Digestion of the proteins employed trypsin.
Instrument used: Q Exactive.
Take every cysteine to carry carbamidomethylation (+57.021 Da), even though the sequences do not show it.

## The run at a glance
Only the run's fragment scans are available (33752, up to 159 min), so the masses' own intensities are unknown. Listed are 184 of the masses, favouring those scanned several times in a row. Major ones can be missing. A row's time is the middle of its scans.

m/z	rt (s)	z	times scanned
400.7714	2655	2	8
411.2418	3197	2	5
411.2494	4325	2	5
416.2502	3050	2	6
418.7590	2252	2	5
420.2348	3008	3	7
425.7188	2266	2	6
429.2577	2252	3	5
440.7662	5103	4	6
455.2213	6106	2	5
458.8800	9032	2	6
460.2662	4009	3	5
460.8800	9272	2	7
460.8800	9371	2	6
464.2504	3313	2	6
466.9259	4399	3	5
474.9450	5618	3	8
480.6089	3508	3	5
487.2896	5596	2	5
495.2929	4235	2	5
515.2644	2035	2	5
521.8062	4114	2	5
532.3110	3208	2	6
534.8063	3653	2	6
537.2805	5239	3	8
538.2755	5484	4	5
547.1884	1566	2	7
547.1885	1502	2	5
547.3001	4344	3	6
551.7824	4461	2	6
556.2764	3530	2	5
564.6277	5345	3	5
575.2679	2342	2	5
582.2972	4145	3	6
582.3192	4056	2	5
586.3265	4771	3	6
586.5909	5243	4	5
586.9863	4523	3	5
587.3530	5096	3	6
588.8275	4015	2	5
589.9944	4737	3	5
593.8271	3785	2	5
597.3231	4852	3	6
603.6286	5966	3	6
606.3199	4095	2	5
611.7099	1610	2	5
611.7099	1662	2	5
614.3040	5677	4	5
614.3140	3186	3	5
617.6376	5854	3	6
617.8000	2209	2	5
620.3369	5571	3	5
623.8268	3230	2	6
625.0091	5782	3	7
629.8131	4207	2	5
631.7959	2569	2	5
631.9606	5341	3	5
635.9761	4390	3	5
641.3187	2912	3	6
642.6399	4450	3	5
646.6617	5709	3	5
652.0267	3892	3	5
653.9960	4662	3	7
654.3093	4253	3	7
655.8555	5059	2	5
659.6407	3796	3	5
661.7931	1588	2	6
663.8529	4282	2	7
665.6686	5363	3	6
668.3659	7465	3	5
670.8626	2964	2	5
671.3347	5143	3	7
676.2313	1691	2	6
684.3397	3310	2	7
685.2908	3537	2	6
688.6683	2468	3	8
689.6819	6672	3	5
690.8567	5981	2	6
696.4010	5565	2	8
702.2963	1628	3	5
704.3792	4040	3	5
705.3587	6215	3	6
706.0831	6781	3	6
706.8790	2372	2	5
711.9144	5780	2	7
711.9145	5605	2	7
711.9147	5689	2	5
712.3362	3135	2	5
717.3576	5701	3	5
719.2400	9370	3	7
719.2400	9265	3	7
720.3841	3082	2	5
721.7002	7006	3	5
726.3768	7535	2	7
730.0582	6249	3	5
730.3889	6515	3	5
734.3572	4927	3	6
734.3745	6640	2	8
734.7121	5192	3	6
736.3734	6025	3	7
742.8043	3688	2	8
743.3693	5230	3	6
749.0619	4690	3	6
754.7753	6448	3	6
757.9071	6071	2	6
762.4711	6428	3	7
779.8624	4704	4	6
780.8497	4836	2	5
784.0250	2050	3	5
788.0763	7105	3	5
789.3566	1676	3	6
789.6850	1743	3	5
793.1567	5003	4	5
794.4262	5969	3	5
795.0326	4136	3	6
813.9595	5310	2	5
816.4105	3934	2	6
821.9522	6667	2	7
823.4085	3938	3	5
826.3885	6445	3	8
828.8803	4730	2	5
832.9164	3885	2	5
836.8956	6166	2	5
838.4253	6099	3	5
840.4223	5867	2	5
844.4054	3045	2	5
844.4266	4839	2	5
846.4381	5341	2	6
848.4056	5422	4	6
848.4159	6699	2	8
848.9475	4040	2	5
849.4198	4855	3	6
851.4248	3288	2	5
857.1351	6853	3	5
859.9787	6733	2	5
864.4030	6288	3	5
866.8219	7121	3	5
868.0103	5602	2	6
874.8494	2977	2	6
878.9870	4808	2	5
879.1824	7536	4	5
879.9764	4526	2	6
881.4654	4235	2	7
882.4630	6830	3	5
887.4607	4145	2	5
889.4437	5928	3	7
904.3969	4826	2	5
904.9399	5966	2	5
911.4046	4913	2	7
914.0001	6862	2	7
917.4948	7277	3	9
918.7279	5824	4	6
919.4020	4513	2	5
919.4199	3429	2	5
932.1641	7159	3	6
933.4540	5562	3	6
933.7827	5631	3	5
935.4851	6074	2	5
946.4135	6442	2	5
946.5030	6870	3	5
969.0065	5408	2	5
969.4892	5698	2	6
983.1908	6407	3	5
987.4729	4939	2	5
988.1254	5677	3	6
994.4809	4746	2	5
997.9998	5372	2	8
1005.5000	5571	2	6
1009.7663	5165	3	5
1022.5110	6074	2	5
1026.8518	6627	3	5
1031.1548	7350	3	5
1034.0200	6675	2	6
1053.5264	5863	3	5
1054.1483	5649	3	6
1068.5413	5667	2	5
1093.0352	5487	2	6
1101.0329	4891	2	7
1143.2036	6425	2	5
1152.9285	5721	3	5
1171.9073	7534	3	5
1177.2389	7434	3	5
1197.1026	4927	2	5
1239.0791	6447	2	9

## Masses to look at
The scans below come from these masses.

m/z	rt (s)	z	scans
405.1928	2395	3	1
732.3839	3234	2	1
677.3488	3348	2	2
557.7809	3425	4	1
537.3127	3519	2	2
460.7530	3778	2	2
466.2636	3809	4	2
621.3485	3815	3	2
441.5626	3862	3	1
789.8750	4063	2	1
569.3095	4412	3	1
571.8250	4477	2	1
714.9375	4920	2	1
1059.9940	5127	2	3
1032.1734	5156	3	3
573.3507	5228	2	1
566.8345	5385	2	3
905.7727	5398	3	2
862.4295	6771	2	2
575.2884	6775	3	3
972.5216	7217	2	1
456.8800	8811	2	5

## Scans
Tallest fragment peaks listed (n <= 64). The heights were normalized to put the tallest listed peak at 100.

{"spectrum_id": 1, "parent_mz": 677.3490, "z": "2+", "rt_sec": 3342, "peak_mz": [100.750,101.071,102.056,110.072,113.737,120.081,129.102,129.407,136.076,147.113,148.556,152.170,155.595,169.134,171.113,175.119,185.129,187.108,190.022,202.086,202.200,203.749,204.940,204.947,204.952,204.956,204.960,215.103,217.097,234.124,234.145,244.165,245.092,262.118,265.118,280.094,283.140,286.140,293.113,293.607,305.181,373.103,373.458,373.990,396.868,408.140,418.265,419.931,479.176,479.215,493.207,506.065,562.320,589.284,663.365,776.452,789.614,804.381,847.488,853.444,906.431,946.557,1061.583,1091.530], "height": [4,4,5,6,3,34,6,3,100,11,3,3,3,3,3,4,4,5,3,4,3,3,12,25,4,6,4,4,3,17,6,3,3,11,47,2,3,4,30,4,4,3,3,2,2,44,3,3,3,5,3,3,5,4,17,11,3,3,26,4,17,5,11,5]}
Candidate: YEDVALTGSIASK, 0.99
Assignments:
m/z 102.06: immonium E
m/z 129.10: y1-H2O
m/z 136.08: immonium Y
m/z 147.11: y1
m/z 171.11: internal VA
m/z 185.13: internal AL
m/z 187.11: internal DV-CO
m/z 215.10: internal DV
m/z 234.15: y2
m/z 265.12: a2
m/z 286.14: internal DVA
m/z 293.11: b2
m/z 305.18: y3
m/z 408.14: b3
m/z 418.27: y4
m/z 562.32: y6
m/z 663.37: y7
m/z 776.45: y8
m/z 847.49: y9
m/z 946.56: y10
m/z 1061.58: y11

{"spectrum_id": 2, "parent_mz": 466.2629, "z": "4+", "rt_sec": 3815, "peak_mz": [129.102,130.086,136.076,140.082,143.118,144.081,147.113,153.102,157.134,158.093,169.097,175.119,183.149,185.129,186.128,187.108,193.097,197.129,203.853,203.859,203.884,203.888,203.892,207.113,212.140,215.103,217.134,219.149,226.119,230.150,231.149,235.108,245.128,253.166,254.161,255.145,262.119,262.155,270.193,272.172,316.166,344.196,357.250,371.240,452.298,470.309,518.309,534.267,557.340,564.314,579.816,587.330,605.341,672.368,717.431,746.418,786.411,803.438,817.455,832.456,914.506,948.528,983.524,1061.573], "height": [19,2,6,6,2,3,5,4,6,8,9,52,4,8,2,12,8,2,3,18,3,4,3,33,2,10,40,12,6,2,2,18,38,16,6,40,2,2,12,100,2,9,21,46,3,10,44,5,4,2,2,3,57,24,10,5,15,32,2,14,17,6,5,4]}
Candidate: LRVTSDNKPFVSFVPR, 0.99
Assignments:
m/z 158.09: y1-NH3
m/z 169.10: internal VS-H2O
m/z 175.12: y1
m/z 187.11: internal VS
m/z 197.13: internal VP
m/z 207.11: internal SF-CO
m/z 217.13: internal PF-CO
m/z 235.11: internal SF
m/z 245.13: internal PF
m/z 253.17: b2-NH3
m/z 254.16: y2-H2O
m/z 255.15: y2-NH3
m/z 270.19: b2
m/z 272.17: y2
m/z 344.20: y6-NH3^2
m/z 371.24: y3
m/z 452.30: b4-H2O
m/z 470.31: b4
m/z 518.31: y4
m/z 557.34: b5
m/z 579.82: b10^2
m/z 587.33: y5-H2O
m/z 605.34: y5
m/z 672.37: b6
m/z 786.41: b7
m/z 914.51: b8
m/z 948.53: y8

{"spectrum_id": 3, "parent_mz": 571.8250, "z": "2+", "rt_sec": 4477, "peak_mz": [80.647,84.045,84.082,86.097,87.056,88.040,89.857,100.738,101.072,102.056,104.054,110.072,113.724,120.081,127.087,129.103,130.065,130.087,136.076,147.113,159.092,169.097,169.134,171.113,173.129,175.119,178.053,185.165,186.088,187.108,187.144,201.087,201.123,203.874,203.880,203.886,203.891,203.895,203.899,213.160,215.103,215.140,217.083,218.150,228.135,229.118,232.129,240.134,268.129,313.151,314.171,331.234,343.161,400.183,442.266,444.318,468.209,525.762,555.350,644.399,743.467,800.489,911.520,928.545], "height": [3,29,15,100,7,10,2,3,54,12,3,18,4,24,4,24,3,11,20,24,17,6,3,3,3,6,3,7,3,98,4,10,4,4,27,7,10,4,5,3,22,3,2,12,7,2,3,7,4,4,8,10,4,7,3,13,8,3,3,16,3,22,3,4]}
Candidate: DVQGVAELLAK, 0.99
Assignments:
m/z 84.05: immonium E-H2O
m/z 84.08: immonium K-NH3
m/z 86.10: immonium L/I
m/z 88.04: a1
m/z 101.07: immonium Q
m/z 102.06: immonium E
m/z 129.10: y1-H2O
m/z 130.09: y1-NH3
m/z 147.11: y1
m/z 171.11: internal VA
m/z 186.09: internal QG
m/z 187.11: a2
m/z 201.09: internal AE
m/z 201.12: y2-NH3
m/z 215.10: b2
m/z 218.15: y2
m/z 228.14: internal VQ
m/z 314.17: internal AEL
m/z 331.23: y3
m/z 343.16: b3
m/z 400.18: b4
m/z 444.32: y4
m/z 555.35: y5-H2O
m/z 644.40: y6
m/z 743.47: y7
m/z 800.49: y8
m/z 911.52: y9-NH3
m/z 928.55: y9

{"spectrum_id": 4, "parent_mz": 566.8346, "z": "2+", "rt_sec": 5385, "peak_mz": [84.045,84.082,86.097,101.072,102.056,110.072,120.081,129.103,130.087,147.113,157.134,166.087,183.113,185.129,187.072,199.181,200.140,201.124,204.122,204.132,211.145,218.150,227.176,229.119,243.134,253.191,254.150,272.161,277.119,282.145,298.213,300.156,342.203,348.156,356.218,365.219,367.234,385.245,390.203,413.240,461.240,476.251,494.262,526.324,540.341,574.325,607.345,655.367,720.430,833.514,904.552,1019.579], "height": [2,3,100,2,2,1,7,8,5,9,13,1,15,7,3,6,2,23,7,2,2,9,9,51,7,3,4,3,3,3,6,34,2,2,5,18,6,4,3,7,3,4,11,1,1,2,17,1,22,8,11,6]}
Candidate: LDALLLEFAK, 0.99
Assignments:
m/z 84.05: immonium E-H2O
m/z 84.08: immonium K-NH3
m/z 86.10: immonium L/I
m/z 102.06: immonium E
m/z 120.08: immonium F
m/z 129.10: y1-H2O
m/z 130.09: y1-NH3
m/z 147.11: y1
m/z 157.13: internal AL-CO
m/z 185.13: internal AL
m/z 187.07: internal DA
m/z 199.18: internal LL-CO
m/z 200.14: y2-H2O
m/z 201.12: a2
m/z 218.15: y2
m/z 227.18: internal LL
m/z 229.12: b2
m/z 243.13: internal LE
m/z 272.16: a3
m/z 277.12: internal EF
m/z 282.15: b3-H2O
m/z 298.21: internal ALL
m/z 300.16: b3
m/z 348.16: internal EFA
m/z 356.22: internal LLE
m/z 365.22: y3
m/z 385.25: a4
m/z 390.20: internal LEF
m/z 413.24: b4
m/z 461.24: internal LEFA
m/z 476.25: y4-H2O
m/z 494.26: y4
m/z 526.32: b5
m/z 607.35: y5
m/z 720.43: y6
m/z 833.51: y7
m/z 904.55: y8
m/z 1019.58: y9

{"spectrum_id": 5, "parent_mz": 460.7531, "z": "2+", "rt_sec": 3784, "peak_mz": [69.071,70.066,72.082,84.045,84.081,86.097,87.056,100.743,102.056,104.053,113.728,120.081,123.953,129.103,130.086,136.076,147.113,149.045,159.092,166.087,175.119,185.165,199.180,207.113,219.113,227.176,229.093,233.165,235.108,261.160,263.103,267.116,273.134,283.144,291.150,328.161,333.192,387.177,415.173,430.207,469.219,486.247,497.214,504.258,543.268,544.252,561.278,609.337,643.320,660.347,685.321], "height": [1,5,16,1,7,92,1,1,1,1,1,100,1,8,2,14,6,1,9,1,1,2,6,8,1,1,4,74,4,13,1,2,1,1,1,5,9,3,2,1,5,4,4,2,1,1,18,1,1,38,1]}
Candidate: FIVGGNWK, 0.99
Assignments:
m/z 72.08: immonium V
m/z 84.08: immonium K-NH3
m/z 86.10: immonium L/I
m/z 87.06: immonium N
m/z 120.08: immonium F
m/z 129.10: y1-H2O
m/z 130.09: y1-NH3
m/z 147.11: y1
m/z 159.09: immonium W
m/z 229.09: internal GGN
m/z 233.17: a2
m/z 261.16: b2
m/z 328.16: internal VGGN
m/z 333.19: y2
m/z 415.17: internal GGNW
m/z 430.21: y3-NH3
m/z 486.25: y4-H2O
m/z 504.26: y4
m/z 544.25: y5-NH3
m/z 561.28: y5
m/z 643.32: y6-NH3
m/z 660.35: y6

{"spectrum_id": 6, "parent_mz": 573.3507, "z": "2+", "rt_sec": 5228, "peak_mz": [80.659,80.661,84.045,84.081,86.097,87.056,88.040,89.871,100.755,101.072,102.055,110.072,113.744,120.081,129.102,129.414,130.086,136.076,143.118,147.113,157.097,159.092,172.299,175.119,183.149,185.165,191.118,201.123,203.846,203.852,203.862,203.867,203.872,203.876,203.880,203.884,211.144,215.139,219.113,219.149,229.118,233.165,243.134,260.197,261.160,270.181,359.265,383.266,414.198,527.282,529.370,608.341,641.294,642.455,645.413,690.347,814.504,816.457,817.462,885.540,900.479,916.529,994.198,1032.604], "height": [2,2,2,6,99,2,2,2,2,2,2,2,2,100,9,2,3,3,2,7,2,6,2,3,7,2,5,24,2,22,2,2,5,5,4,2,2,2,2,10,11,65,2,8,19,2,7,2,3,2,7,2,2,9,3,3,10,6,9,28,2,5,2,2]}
Candidate: LFAGDLGLVLK, 0.99
Assignments:
m/z 84.08: immonium K-NH3
m/z 86.10: immonium L/I
m/z 88.04: immonium D
m/z 120.08: immonium F
m/z 129.10: y1-H2O
m/z 130.09: y1-NH3
m/z 147.11: y1
m/z 191.12: internal FA-CO
m/z 201.12: internal DL-CO
m/z 219.11: internal FA
m/z 229.12: internal DL
m/z 233.17: a2
m/z 260.20: y2
m/z 261.16: b2
m/z 270.18: internal GLV
m/z 359.27: y3
m/z 383.27: internal LGLV
m/z 529.37: y5
m/z 642.46: y6
m/z 814.50: y8
m/z 885.54: y9
m/z 1032.60: y10

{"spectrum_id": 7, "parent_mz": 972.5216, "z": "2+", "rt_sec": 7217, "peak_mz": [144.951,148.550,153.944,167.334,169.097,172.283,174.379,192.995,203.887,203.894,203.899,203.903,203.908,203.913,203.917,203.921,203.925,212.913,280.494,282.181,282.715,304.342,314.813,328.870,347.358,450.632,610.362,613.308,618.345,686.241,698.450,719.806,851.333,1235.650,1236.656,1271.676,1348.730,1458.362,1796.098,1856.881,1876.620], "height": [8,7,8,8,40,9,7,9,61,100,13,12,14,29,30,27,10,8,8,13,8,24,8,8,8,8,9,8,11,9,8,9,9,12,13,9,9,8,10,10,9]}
Candidate: unidentified

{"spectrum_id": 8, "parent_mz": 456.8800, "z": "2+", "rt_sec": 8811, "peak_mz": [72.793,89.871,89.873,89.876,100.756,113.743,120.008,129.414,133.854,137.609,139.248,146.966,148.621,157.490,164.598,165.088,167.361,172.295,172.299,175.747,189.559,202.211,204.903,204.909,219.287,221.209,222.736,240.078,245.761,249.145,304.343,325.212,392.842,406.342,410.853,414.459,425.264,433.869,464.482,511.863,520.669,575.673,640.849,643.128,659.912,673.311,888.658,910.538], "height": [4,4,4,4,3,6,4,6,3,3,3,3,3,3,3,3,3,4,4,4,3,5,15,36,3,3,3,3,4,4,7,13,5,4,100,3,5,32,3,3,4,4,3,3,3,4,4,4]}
Candidate: none found

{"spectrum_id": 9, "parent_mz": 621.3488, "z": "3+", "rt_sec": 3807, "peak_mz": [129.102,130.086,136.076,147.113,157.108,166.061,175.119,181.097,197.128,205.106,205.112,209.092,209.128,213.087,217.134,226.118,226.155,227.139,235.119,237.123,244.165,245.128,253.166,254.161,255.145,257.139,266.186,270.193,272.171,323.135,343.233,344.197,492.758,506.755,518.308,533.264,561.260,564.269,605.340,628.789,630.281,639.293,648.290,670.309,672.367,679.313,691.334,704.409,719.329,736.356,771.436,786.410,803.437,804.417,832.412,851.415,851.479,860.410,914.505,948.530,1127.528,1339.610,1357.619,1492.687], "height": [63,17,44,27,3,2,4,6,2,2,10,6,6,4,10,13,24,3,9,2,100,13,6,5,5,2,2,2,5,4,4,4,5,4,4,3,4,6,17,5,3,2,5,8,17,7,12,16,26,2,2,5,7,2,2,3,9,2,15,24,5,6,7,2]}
The same neutral mass as scan 2, at another charge and at about the same time. Recurring here: that scan's b6, b7, b8, y1, y2, y4, y5 and y8.
Candidate: LRVTSDNKPFVSFVPR, 0.99
Assignments:
m/z 157.11: y1-H2O
m/z 175.12: y1
m/z 253.17: b2-NH3
m/z 254.16: y2-H2O
m/z 255.15: y2-NH3
m/z 270.19: b2
m/z 272.17: y2
m/z 344.20: y6-NH3^2
m/z 518.31: y4
m/z 605.34: y5
m/z 672.37: b6
m/z 704.41: y6
m/z 786.41: b7
m/z 851.48: y7
m/z 914.51: b8
m/z 948.53: y8

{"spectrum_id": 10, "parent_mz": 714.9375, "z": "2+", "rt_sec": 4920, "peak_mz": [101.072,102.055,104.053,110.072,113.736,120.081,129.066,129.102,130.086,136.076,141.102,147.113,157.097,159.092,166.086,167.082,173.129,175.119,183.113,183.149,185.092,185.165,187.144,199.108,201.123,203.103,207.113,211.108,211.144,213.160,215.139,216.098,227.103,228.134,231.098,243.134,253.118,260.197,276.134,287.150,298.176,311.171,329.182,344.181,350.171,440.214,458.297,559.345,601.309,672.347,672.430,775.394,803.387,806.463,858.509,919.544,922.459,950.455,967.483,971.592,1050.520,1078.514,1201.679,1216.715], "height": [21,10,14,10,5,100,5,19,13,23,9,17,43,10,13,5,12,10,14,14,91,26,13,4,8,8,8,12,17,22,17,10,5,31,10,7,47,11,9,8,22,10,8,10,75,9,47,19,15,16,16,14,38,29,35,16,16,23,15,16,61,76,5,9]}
Candidate: LVSPLISVSLATTK, 0.90
Assignments:
m/z 129.10: y1-H2O
m/z 130.09: y1-NH3
m/z 147.11: y1
m/z 185.17: a2
m/z 213.16: b2
m/z 806.46: y8
m/z 919.54: y9
m/z 1216.72: y12

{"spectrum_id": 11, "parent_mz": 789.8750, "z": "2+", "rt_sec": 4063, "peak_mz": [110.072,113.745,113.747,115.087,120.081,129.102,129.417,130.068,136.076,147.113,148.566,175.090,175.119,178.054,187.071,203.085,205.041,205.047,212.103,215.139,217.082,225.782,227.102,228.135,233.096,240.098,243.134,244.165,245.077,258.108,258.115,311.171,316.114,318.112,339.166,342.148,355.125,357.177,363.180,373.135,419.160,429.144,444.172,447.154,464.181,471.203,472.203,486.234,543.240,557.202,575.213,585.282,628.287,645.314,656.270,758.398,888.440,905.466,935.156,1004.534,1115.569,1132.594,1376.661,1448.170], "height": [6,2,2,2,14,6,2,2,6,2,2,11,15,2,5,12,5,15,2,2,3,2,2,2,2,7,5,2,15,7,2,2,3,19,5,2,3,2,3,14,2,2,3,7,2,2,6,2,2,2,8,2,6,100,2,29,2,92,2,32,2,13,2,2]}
Candidate: MADEQVFIPNAGMR, 0.99
Assignments:
m/z 120.08: immonium F
m/z 175.09: a2
m/z 175.12: y1
m/z 187.07: internal AD
m/z 203.09: b2
m/z 212.10: internal PN
m/z 217.08: internal DE-CO
m/z 228.14: internal QV
m/z 240.10: internal EQ-H2O
m/z 245.08: internal DE
m/z 258.11: internal EQ
m/z 316.11: internal ADE
m/z 318.11: b3
m/z 339.17: internal EQV-H2O
m/z 355.13: internal DEQ-H2O
m/z 357.18: internal EQV
m/z 363.18: y3
m/z 373.14: internal DEQ
m/z 419.16: a4
m/z 429.14: b4-H2O
m/z 444.17: internal ADEQ
m/z 447.15: b4
m/z 471.20: internal PNAGM
m/z 472.20: internal DEQV
m/z 557.20: b5-H2O
m/z 575.21: b5
m/z 628.29: y6-NH3
m/z 645.31: y6
m/z 656.27: b6-H2O
m/z 758.40: y7
m/z 888.44: y8-NH3
m/z 905.47: y8
m/z 1004.53: y9
m/z 1115.57: y10-NH3
m/z 1132.59: y10
m/z 1376.66: y12

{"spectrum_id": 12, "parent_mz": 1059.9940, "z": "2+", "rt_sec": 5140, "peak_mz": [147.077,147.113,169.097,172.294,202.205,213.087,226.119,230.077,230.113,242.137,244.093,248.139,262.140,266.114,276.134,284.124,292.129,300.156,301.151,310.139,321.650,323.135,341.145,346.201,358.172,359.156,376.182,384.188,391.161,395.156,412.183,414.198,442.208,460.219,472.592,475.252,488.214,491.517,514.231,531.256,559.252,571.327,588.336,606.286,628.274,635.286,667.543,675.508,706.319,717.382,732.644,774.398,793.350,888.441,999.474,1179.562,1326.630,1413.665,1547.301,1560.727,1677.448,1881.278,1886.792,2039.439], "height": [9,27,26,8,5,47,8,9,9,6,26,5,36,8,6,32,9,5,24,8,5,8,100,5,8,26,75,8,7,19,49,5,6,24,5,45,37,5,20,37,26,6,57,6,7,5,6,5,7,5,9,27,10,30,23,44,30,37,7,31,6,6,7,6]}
Candidate: APDQFFSFYQNGELVNDK, 0.99
Assignments:
m/z 147.11: y1
m/z 169.10: b2
m/z 213.09: internal PD
m/z 230.08: internal ND
m/z 244.09: internal DQ
m/z 248.14: internal QF-CO
m/z 262.14: y2
m/z 266.11: b3-H2O
m/z 276.13: internal QF
m/z 284.12: b3
m/z 292.13: internal YQ
m/z 300.16: internal GEL
m/z 341.15: internal PDQ
m/z 358.17: y3-H2O
m/z 359.16: y3-NH3
m/z 376.18: y3
m/z 384.19: a4
m/z 391.16: internal DQF
m/z 395.16: b4-NH3
m/z 412.18: b4
m/z 414.20: internal NGEL
m/z 475.25: y4
m/z 488.21: internal PDQF
m/z 531.26: a5
m/z 559.25: b5
m/z 588.34: y5
m/z 635.29: internal PDQFF
m/z 706.32: b6
m/z 717.38: y6
m/z 774.40: y7
m/z 793.35: b7
m/z 888.44: y8
m/z 999.47: y9-NH3
m/z 1179.56: y10
m/z 1326.63: y11
m/z 1413.67: y12
m/z 1560.73: y13

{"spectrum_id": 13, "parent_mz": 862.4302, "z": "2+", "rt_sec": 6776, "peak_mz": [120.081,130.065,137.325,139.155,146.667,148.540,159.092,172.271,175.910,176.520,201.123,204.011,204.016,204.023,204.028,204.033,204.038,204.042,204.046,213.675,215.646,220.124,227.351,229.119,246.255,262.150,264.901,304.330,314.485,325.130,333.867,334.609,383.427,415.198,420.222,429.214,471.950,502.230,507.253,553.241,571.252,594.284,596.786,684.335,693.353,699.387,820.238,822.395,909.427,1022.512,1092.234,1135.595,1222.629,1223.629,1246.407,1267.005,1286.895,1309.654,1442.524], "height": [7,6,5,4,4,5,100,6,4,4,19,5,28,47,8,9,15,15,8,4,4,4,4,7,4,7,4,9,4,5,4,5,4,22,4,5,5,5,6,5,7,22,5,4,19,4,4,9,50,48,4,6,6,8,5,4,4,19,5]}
Candidate: DLWSSILSEVSSSASR, 0.99
Assignments:
m/z 159.09: immonium W
m/z 201.12: a2
m/z 229.12: b2
m/z 262.15: y2
m/z 415.20: b3
m/z 420.22: y4
m/z 502.23: b4
m/z 507.25: y5
m/z 571.25: b5-H2O
m/z 594.28: y6
m/z 684.34: b6-H2O
m/z 693.35: y7
m/z 822.40: y8
m/z 909.43: y9
m/z 1022.51: y10
m/z 1135.60: y11
m/z 1222.63: y12
m/z 1223.63: y12 iso1
m/z 1309.65: y13

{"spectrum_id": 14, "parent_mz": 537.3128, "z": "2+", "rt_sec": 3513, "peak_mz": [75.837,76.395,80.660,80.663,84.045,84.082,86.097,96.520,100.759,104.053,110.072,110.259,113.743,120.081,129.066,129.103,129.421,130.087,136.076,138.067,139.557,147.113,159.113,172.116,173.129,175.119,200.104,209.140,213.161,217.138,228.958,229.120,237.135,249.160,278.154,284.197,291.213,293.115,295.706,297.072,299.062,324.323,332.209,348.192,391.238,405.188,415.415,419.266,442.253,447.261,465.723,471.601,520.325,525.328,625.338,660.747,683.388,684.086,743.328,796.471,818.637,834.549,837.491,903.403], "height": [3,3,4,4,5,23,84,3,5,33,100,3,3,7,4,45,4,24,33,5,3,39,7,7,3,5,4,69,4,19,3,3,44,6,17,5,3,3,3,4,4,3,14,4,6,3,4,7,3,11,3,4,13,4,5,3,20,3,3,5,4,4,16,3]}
Candidate: HVLVAYIMK, 0.99
Assignments:
m/z 84.08: immonium K-NH3
m/z 86.10: immonium L/I
m/z 104.05: immonium M
m/z 110.07: immonium H
m/z 129.10: y1-H2O
m/z 130.09: y1-NH3
m/z 136.08: immonium Y
m/z 147.11: y1
m/z 209.14: a2
m/z 213.16: internal VL
m/z 237.14: b2
m/z 278.15: y2
m/z 284.20: internal LVA
m/z 332.21: b3-H2O
m/z 348.19: internal AYI
m/z 391.24: y3
m/z 447.26: internal LVAY
m/z 520.33: b5
m/z 625.34: y5
m/z 683.39: b6
m/z 796.47: b7
m/z 837.49: y7

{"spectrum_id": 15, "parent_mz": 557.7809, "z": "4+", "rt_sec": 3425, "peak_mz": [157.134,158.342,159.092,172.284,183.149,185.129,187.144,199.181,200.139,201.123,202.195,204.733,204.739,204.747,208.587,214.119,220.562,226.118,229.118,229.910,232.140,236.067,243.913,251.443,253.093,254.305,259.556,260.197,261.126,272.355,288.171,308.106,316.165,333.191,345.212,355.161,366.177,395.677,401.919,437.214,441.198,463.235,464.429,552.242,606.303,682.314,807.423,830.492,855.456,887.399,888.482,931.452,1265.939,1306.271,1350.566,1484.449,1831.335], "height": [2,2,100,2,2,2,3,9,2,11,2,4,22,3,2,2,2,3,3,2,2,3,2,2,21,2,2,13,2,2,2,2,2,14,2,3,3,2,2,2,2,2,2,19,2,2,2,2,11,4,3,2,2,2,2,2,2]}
Candidate: HDIADHTISHREPISWWK, 0.90
Assignments:
m/z 157.13: internal IA-CO
m/z 159.09: immonium W
m/z 185.13: internal IA
m/z 201.12: internal IS
m/z 229.12: internal DI
m/z 253.09: b2
m/z 316.17: y2-NH3
m/z 333.19: y2
m/z 366.18: b3
m/z 395.68: b7^2
m/z 437.21: b4
m/z 552.24: b5
m/z 606.30: y4

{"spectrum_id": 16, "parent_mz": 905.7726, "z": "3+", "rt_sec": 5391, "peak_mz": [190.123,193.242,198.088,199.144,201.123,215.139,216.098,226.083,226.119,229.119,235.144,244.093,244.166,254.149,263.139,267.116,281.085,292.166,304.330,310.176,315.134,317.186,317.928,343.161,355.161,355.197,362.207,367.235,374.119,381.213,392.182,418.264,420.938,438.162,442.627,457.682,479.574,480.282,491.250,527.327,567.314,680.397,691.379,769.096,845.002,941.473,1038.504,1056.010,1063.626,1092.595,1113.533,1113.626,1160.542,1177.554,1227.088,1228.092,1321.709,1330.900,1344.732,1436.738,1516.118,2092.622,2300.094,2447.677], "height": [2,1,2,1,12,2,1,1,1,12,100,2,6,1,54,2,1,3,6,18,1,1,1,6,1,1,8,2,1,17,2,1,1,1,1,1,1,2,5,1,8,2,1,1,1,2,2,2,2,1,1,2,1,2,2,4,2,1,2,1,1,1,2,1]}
Candidate: YVVENTEEDLSDEERNLLSVAYK, 0.99
Assignments:
m/z 198.09: internal NT-H2O
m/z 199.14: internal VV
m/z 201.12: internal LS
m/z 216.10: internal NT
m/z 226.08: internal EN-H2O
m/z 229.12: internal VE
m/z 235.14: a2
m/z 244.09: internal EN
m/z 263.14: b2
m/z 292.17: y2-H2O
m/z 310.18: y2
m/z 343.16: internal VEN
m/z 362.21: b3
m/z 374.12: internal EED
m/z 381.21: y3
m/z 480.28: y4
m/z 491.25: b4
m/z 567.31: y5
m/z 680.40: y6
m/z 1056.01: y18^2
m/z 1063.63: y9
m/z 1177.55: y20^2
m/z 1227.09: y21^2
m/z 1321.71: y11
m/z 1436.74: y12

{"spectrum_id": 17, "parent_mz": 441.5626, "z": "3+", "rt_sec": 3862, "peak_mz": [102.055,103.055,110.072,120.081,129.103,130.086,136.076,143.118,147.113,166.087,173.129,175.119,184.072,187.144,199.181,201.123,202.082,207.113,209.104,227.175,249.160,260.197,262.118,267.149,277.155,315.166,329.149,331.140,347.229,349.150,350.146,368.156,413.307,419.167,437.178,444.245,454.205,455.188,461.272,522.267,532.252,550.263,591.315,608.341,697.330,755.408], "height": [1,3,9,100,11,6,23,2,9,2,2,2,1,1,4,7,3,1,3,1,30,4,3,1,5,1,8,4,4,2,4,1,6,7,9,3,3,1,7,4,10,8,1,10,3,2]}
Candidate: ETHSIFFNSLK, 0.99
Assignments:
m/z 102.06: a1
m/z 110.07: immonium H
m/z 120.08: immonium F
m/z 129.10: y1-H2O
m/z 130.09: y1-NH3
m/z 147.11: y1
m/z 173.13: internal SI-CO
m/z 184.07: internal NS-H2O
m/z 201.12: internal SI
m/z 202.08: internal NS
m/z 260.20: y2
m/z 262.12: internal FN
m/z 315.17: internal NSL
m/z 331.14: internal FNS-H2O
m/z 347.23: y3
m/z 349.15: internal FNS
m/z 350.15: b3-H2O
m/z 368.16: b3
m/z 437.18: b4-H2O
m/z 444.25: y4-NH3
m/z 455.19: b4
m/z 461.27: y4
m/z 550.26: b5-H2O
m/z 591.32: y5-NH3
m/z 608.34: y5
m/z 697.33: b6-H2O
m/z 755.41: y6

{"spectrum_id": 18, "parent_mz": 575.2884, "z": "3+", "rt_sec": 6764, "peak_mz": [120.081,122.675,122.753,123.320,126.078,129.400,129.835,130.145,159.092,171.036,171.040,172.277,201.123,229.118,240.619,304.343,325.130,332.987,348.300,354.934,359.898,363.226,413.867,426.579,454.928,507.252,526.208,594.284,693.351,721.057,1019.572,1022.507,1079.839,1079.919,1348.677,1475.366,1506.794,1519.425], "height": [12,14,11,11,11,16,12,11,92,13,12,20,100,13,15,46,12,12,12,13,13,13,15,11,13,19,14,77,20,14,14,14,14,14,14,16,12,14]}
Same neutral mass as scan 13, in a different charge state and at about the same time. Shared peaks include that scan's b2, y5, y6, y7 and y10.
Candidate: DLWSSILSEVSSSASR, 0.90
Assignments:
m/z 159.09: immonium W
m/z 201.12: a2
m/z 229.12: b2
m/z 507.25: y5
m/z 594.28: y6
m/z 693.35: y7
m/z 1022.51: y10

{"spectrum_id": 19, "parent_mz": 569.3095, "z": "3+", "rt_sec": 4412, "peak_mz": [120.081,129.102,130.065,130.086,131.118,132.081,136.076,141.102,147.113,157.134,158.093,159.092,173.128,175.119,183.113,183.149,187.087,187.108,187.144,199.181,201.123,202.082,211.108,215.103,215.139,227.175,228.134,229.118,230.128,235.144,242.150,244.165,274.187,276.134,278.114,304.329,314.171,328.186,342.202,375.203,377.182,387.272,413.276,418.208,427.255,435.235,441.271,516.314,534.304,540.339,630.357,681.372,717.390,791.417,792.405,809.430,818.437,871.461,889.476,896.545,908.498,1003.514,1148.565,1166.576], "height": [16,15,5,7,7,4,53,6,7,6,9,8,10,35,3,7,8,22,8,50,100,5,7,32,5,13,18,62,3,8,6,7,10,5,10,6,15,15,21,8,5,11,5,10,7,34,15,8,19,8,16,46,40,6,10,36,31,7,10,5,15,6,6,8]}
Candidate: IIDVVYNATSNELVR, 0.99
Assignments:
m/z 136.08: immonium Y
m/z 158.09: y1-NH3
m/z 175.12: y1
m/z 199.18: a2
m/z 227.18: b2
m/z 274.19: y2
m/z 314.17: internal DVV
m/z 328.19: internal IDV
m/z 342.20: b3
m/z 377.18: internal VYN
m/z 387.27: y3
m/z 413.28: a4
m/z 427.26: internal IDVV
m/z 441.27: b4
m/z 516.31: y4
m/z 540.34: b5
m/z 630.36: y5
m/z 717.39: y6
m/z 818.44: y7
m/z 871.46: b8-NH3
m/z 889.48: y8
m/z 1003.51: y9
m/z 1148.57: y10-H2O
m/z 1166.58: y10

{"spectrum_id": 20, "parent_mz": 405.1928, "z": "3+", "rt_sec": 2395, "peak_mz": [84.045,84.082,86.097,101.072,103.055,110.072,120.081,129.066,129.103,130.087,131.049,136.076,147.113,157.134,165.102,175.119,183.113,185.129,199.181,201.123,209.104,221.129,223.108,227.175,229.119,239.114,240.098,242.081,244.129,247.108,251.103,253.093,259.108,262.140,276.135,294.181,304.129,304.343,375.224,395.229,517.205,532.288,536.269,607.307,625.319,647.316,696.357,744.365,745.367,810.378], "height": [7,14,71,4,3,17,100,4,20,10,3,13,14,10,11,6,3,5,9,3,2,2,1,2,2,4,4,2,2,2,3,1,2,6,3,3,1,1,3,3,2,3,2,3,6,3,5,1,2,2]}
Candidate: FQQYDHTFK, 0.99
Assignments:
m/z 84.05: immonium Q-NH3
m/z 84.08: immonium K-NH3
m/z 101.07: immonium Q
m/z 110.07: immonium H
m/z 120.08: immonium F
m/z 129.10: y1-H2O
m/z 130.09: y1-NH3
m/z 136.08: immonium Y
m/z 147.11: y1
m/z 239.11: internal HT
m/z 253.09: internal DH
m/z 259.11: b2-NH3
m/z 276.14: b2
m/z 294.18: y2
m/z 395.23: y3
m/z 517.21: internal YDHT
m/z 532.29: y4
m/z 647.32: y5
m/z 810.38: y6

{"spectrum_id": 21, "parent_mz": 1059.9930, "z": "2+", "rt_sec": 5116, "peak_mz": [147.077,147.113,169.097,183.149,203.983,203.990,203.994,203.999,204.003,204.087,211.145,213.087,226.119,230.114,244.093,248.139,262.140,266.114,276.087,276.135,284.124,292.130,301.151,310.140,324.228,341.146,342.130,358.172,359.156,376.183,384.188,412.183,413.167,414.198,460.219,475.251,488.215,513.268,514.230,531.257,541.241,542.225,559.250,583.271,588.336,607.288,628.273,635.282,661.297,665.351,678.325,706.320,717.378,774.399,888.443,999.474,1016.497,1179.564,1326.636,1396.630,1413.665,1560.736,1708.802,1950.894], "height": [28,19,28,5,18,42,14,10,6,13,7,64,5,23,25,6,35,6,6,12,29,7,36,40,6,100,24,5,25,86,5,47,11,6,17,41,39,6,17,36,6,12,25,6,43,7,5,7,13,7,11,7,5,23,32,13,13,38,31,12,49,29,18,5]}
Same precursor as scan 12 and at about the same time. Recurring here: that scan's y5, y6, y7, y8, y10, y11, y12 and y13.
Candidate: APDQFFSFYQNGELVNDK, 0.99
Assignments:
m/z 147.11: y1
m/z 169.10: b2
m/z 213.09: internal PD
m/z 244.09: internal DQ
m/z 248.14: internal QF-CO
m/z 262.14: y2
m/z 266.11: b3-H2O
m/z 276.14: internal QF
m/z 284.12: b3
m/z 292.13: internal YQ
m/z 341.15: internal PDQ
m/z 358.17: y3-H2O
m/z 359.16: y3-NH3
m/z 376.18: y3
m/z 384.19: a4
m/z 412.18: b4
m/z 414.20: internal NGEL
m/z 475.25: y4
m/z 488.22: internal PDQF
m/z 531.26: a5
m/z 541.24: b5-H2O
m/z 542.23: b5-NH3
m/z 559.25: b5
m/z 588.34: y5
m/z 635.28: internal PDQFF
m/z 678.33: a6
m/z 706.32: b6
m/z 717.38: y6
m/z 774.40: y7
m/z 888.44: y8
m/z 999.47: y9-NH3
m/z 1016.50: y9
m/z 1179.56: y10
m/z 1326.64: y11
m/z 1396.63: y12-NH3
m/z 1413.67: y12
m/z 1560.74: y13
m/z 1950.89: y16

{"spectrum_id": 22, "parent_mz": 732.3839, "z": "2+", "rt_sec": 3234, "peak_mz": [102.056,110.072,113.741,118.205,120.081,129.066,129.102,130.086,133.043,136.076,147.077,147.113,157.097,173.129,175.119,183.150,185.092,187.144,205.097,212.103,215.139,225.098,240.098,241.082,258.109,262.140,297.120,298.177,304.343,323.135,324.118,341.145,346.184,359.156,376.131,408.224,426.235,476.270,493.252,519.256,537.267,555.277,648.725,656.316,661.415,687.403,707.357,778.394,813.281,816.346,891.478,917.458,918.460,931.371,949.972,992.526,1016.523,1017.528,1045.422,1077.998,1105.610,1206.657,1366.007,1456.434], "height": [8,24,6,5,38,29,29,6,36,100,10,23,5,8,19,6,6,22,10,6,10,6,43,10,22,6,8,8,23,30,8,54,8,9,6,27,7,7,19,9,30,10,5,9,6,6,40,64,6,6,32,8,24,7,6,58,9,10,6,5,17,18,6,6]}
Candidate: EQTITIAGSSTLDK, 0.99
Assignments:
m/z 102.06: a1
m/z 129.10: y1-H2O
m/z 130.09: y1-NH3
m/z 147.11: y1
m/z 240.10: b2-H2O
m/z 241.08: b2-NH3
m/z 258.11: b2
m/z 262.14: y2
m/z 341.15: b3-H2O
m/z 359.16: b3
m/z 476.27: y4
m/z 555.28: b5-H2O
m/z 707.36: y7
m/z 778.39: y8
m/z 891.48: y9
m/z 992.53: y10
m/z 1105.61: y11
m/z 1206.66: y12

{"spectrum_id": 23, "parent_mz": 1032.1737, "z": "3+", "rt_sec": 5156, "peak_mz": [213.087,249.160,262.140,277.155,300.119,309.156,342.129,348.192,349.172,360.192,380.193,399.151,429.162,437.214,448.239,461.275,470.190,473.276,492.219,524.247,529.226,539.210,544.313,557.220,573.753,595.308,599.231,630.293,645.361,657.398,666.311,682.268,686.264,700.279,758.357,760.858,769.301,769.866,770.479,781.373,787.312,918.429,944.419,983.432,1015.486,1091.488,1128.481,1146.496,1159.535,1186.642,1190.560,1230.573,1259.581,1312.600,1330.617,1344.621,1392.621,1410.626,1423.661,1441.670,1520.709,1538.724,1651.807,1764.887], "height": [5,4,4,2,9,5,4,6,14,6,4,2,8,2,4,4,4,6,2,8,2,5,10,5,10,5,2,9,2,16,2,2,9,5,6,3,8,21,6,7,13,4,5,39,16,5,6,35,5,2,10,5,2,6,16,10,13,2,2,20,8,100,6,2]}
Candidate: SPDEGAETPVYLALLPPNAGSPHGEFVSDK, 0.90; or PSDEGAETPVYLALLPPNAGSPHGEFVSDK, 0.10
The order of two neighbouring residues is in doubt.
Assignments (top candidate):
m/z 213.09: internal PD
m/z 249.16: internal YL-CO
m/z 262.14: y2
m/z 277.16: internal YL
m/z 300.12: b3
m/z 309.16: internal PPN
m/z 342.13: internal PDE
m/z 348.19: internal YLA
m/z 349.17: y3
m/z 360.19: internal PVY
m/z 380.19: internal PPNA
m/z 399.15: internal PDEG
m/z 429.16: b4
m/z 437.21: internal PPNAG
m/z 448.24: y4
m/z 461.28: internal YLAL
m/z 470.19: internal PDEGA
m/z 473.28: internal PVYL
m/z 524.25: internal PPNAGS
m/z 529.23: a6
m/z 539.21: b6-H2O
m/z 544.31: internal PVYLA
m/z 557.22: b6
m/z 595.31: y5
m/z 599.23: internal PDEGAE
m/z 657.40: internal PVYLAL
m/z 686.26: b7
m/z 760.86: y15-H2O^2
m/z 769.30: b8-H2O
m/z 769.87: y15^2
m/z 781.37: y7
m/z 787.31: b8
m/z 918.43: y8
m/z 983.43: b10
m/z 1015.49: y9
m/z 1128.48: b11-H2O
m/z 1146.50: b11
m/z 1159.54: y11
m/z 1230.57: y12
m/z 1259.58: b12
m/z 1312.60: b13-H2O
m/z 1330.62: b13
m/z 1344.62: y13
m/z 1423.66: y14-H2O
m/z 1441.67: y14
m/z 1520.71: y15-H2O
m/z 1538.72: y15
m/z 1651.81: y16
m/z 1764.89: y17

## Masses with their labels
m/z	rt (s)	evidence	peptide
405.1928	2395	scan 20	FQQYDHTFK
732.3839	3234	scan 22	EQTITIAGSSTLDK
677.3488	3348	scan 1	YEDVALTGSIASK
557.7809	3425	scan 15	HDIADHTISHREPISWWK
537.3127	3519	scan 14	HVLVAYIMK
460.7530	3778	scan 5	FIVGGNWK
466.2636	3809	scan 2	LRVTSDNKPFVSFVPR
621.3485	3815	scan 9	LRVTSDNKPFVSFVPR
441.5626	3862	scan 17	ETHSIFFNSLK
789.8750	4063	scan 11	MADEQVFIPNAGMR
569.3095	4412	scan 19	IIDVVYNATSNELVR
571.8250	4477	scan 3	DVQGVAELLAK
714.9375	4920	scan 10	LVSPLISVSLATTK
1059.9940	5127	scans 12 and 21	APDQFFSFYQNGELVNDK
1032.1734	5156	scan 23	SPDEGAETPVYLALLPPNAGSPHGEFVSDK
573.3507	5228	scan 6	LFAGDLGLVLK
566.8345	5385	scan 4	LDALLLEFAK
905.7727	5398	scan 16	YVVENTEEDLSDEERNLLSVAYK
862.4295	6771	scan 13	DLWSSILSEVSSSASR
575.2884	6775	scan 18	DLWSSILSEVSSSASR
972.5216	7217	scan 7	unknown
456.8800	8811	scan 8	unknown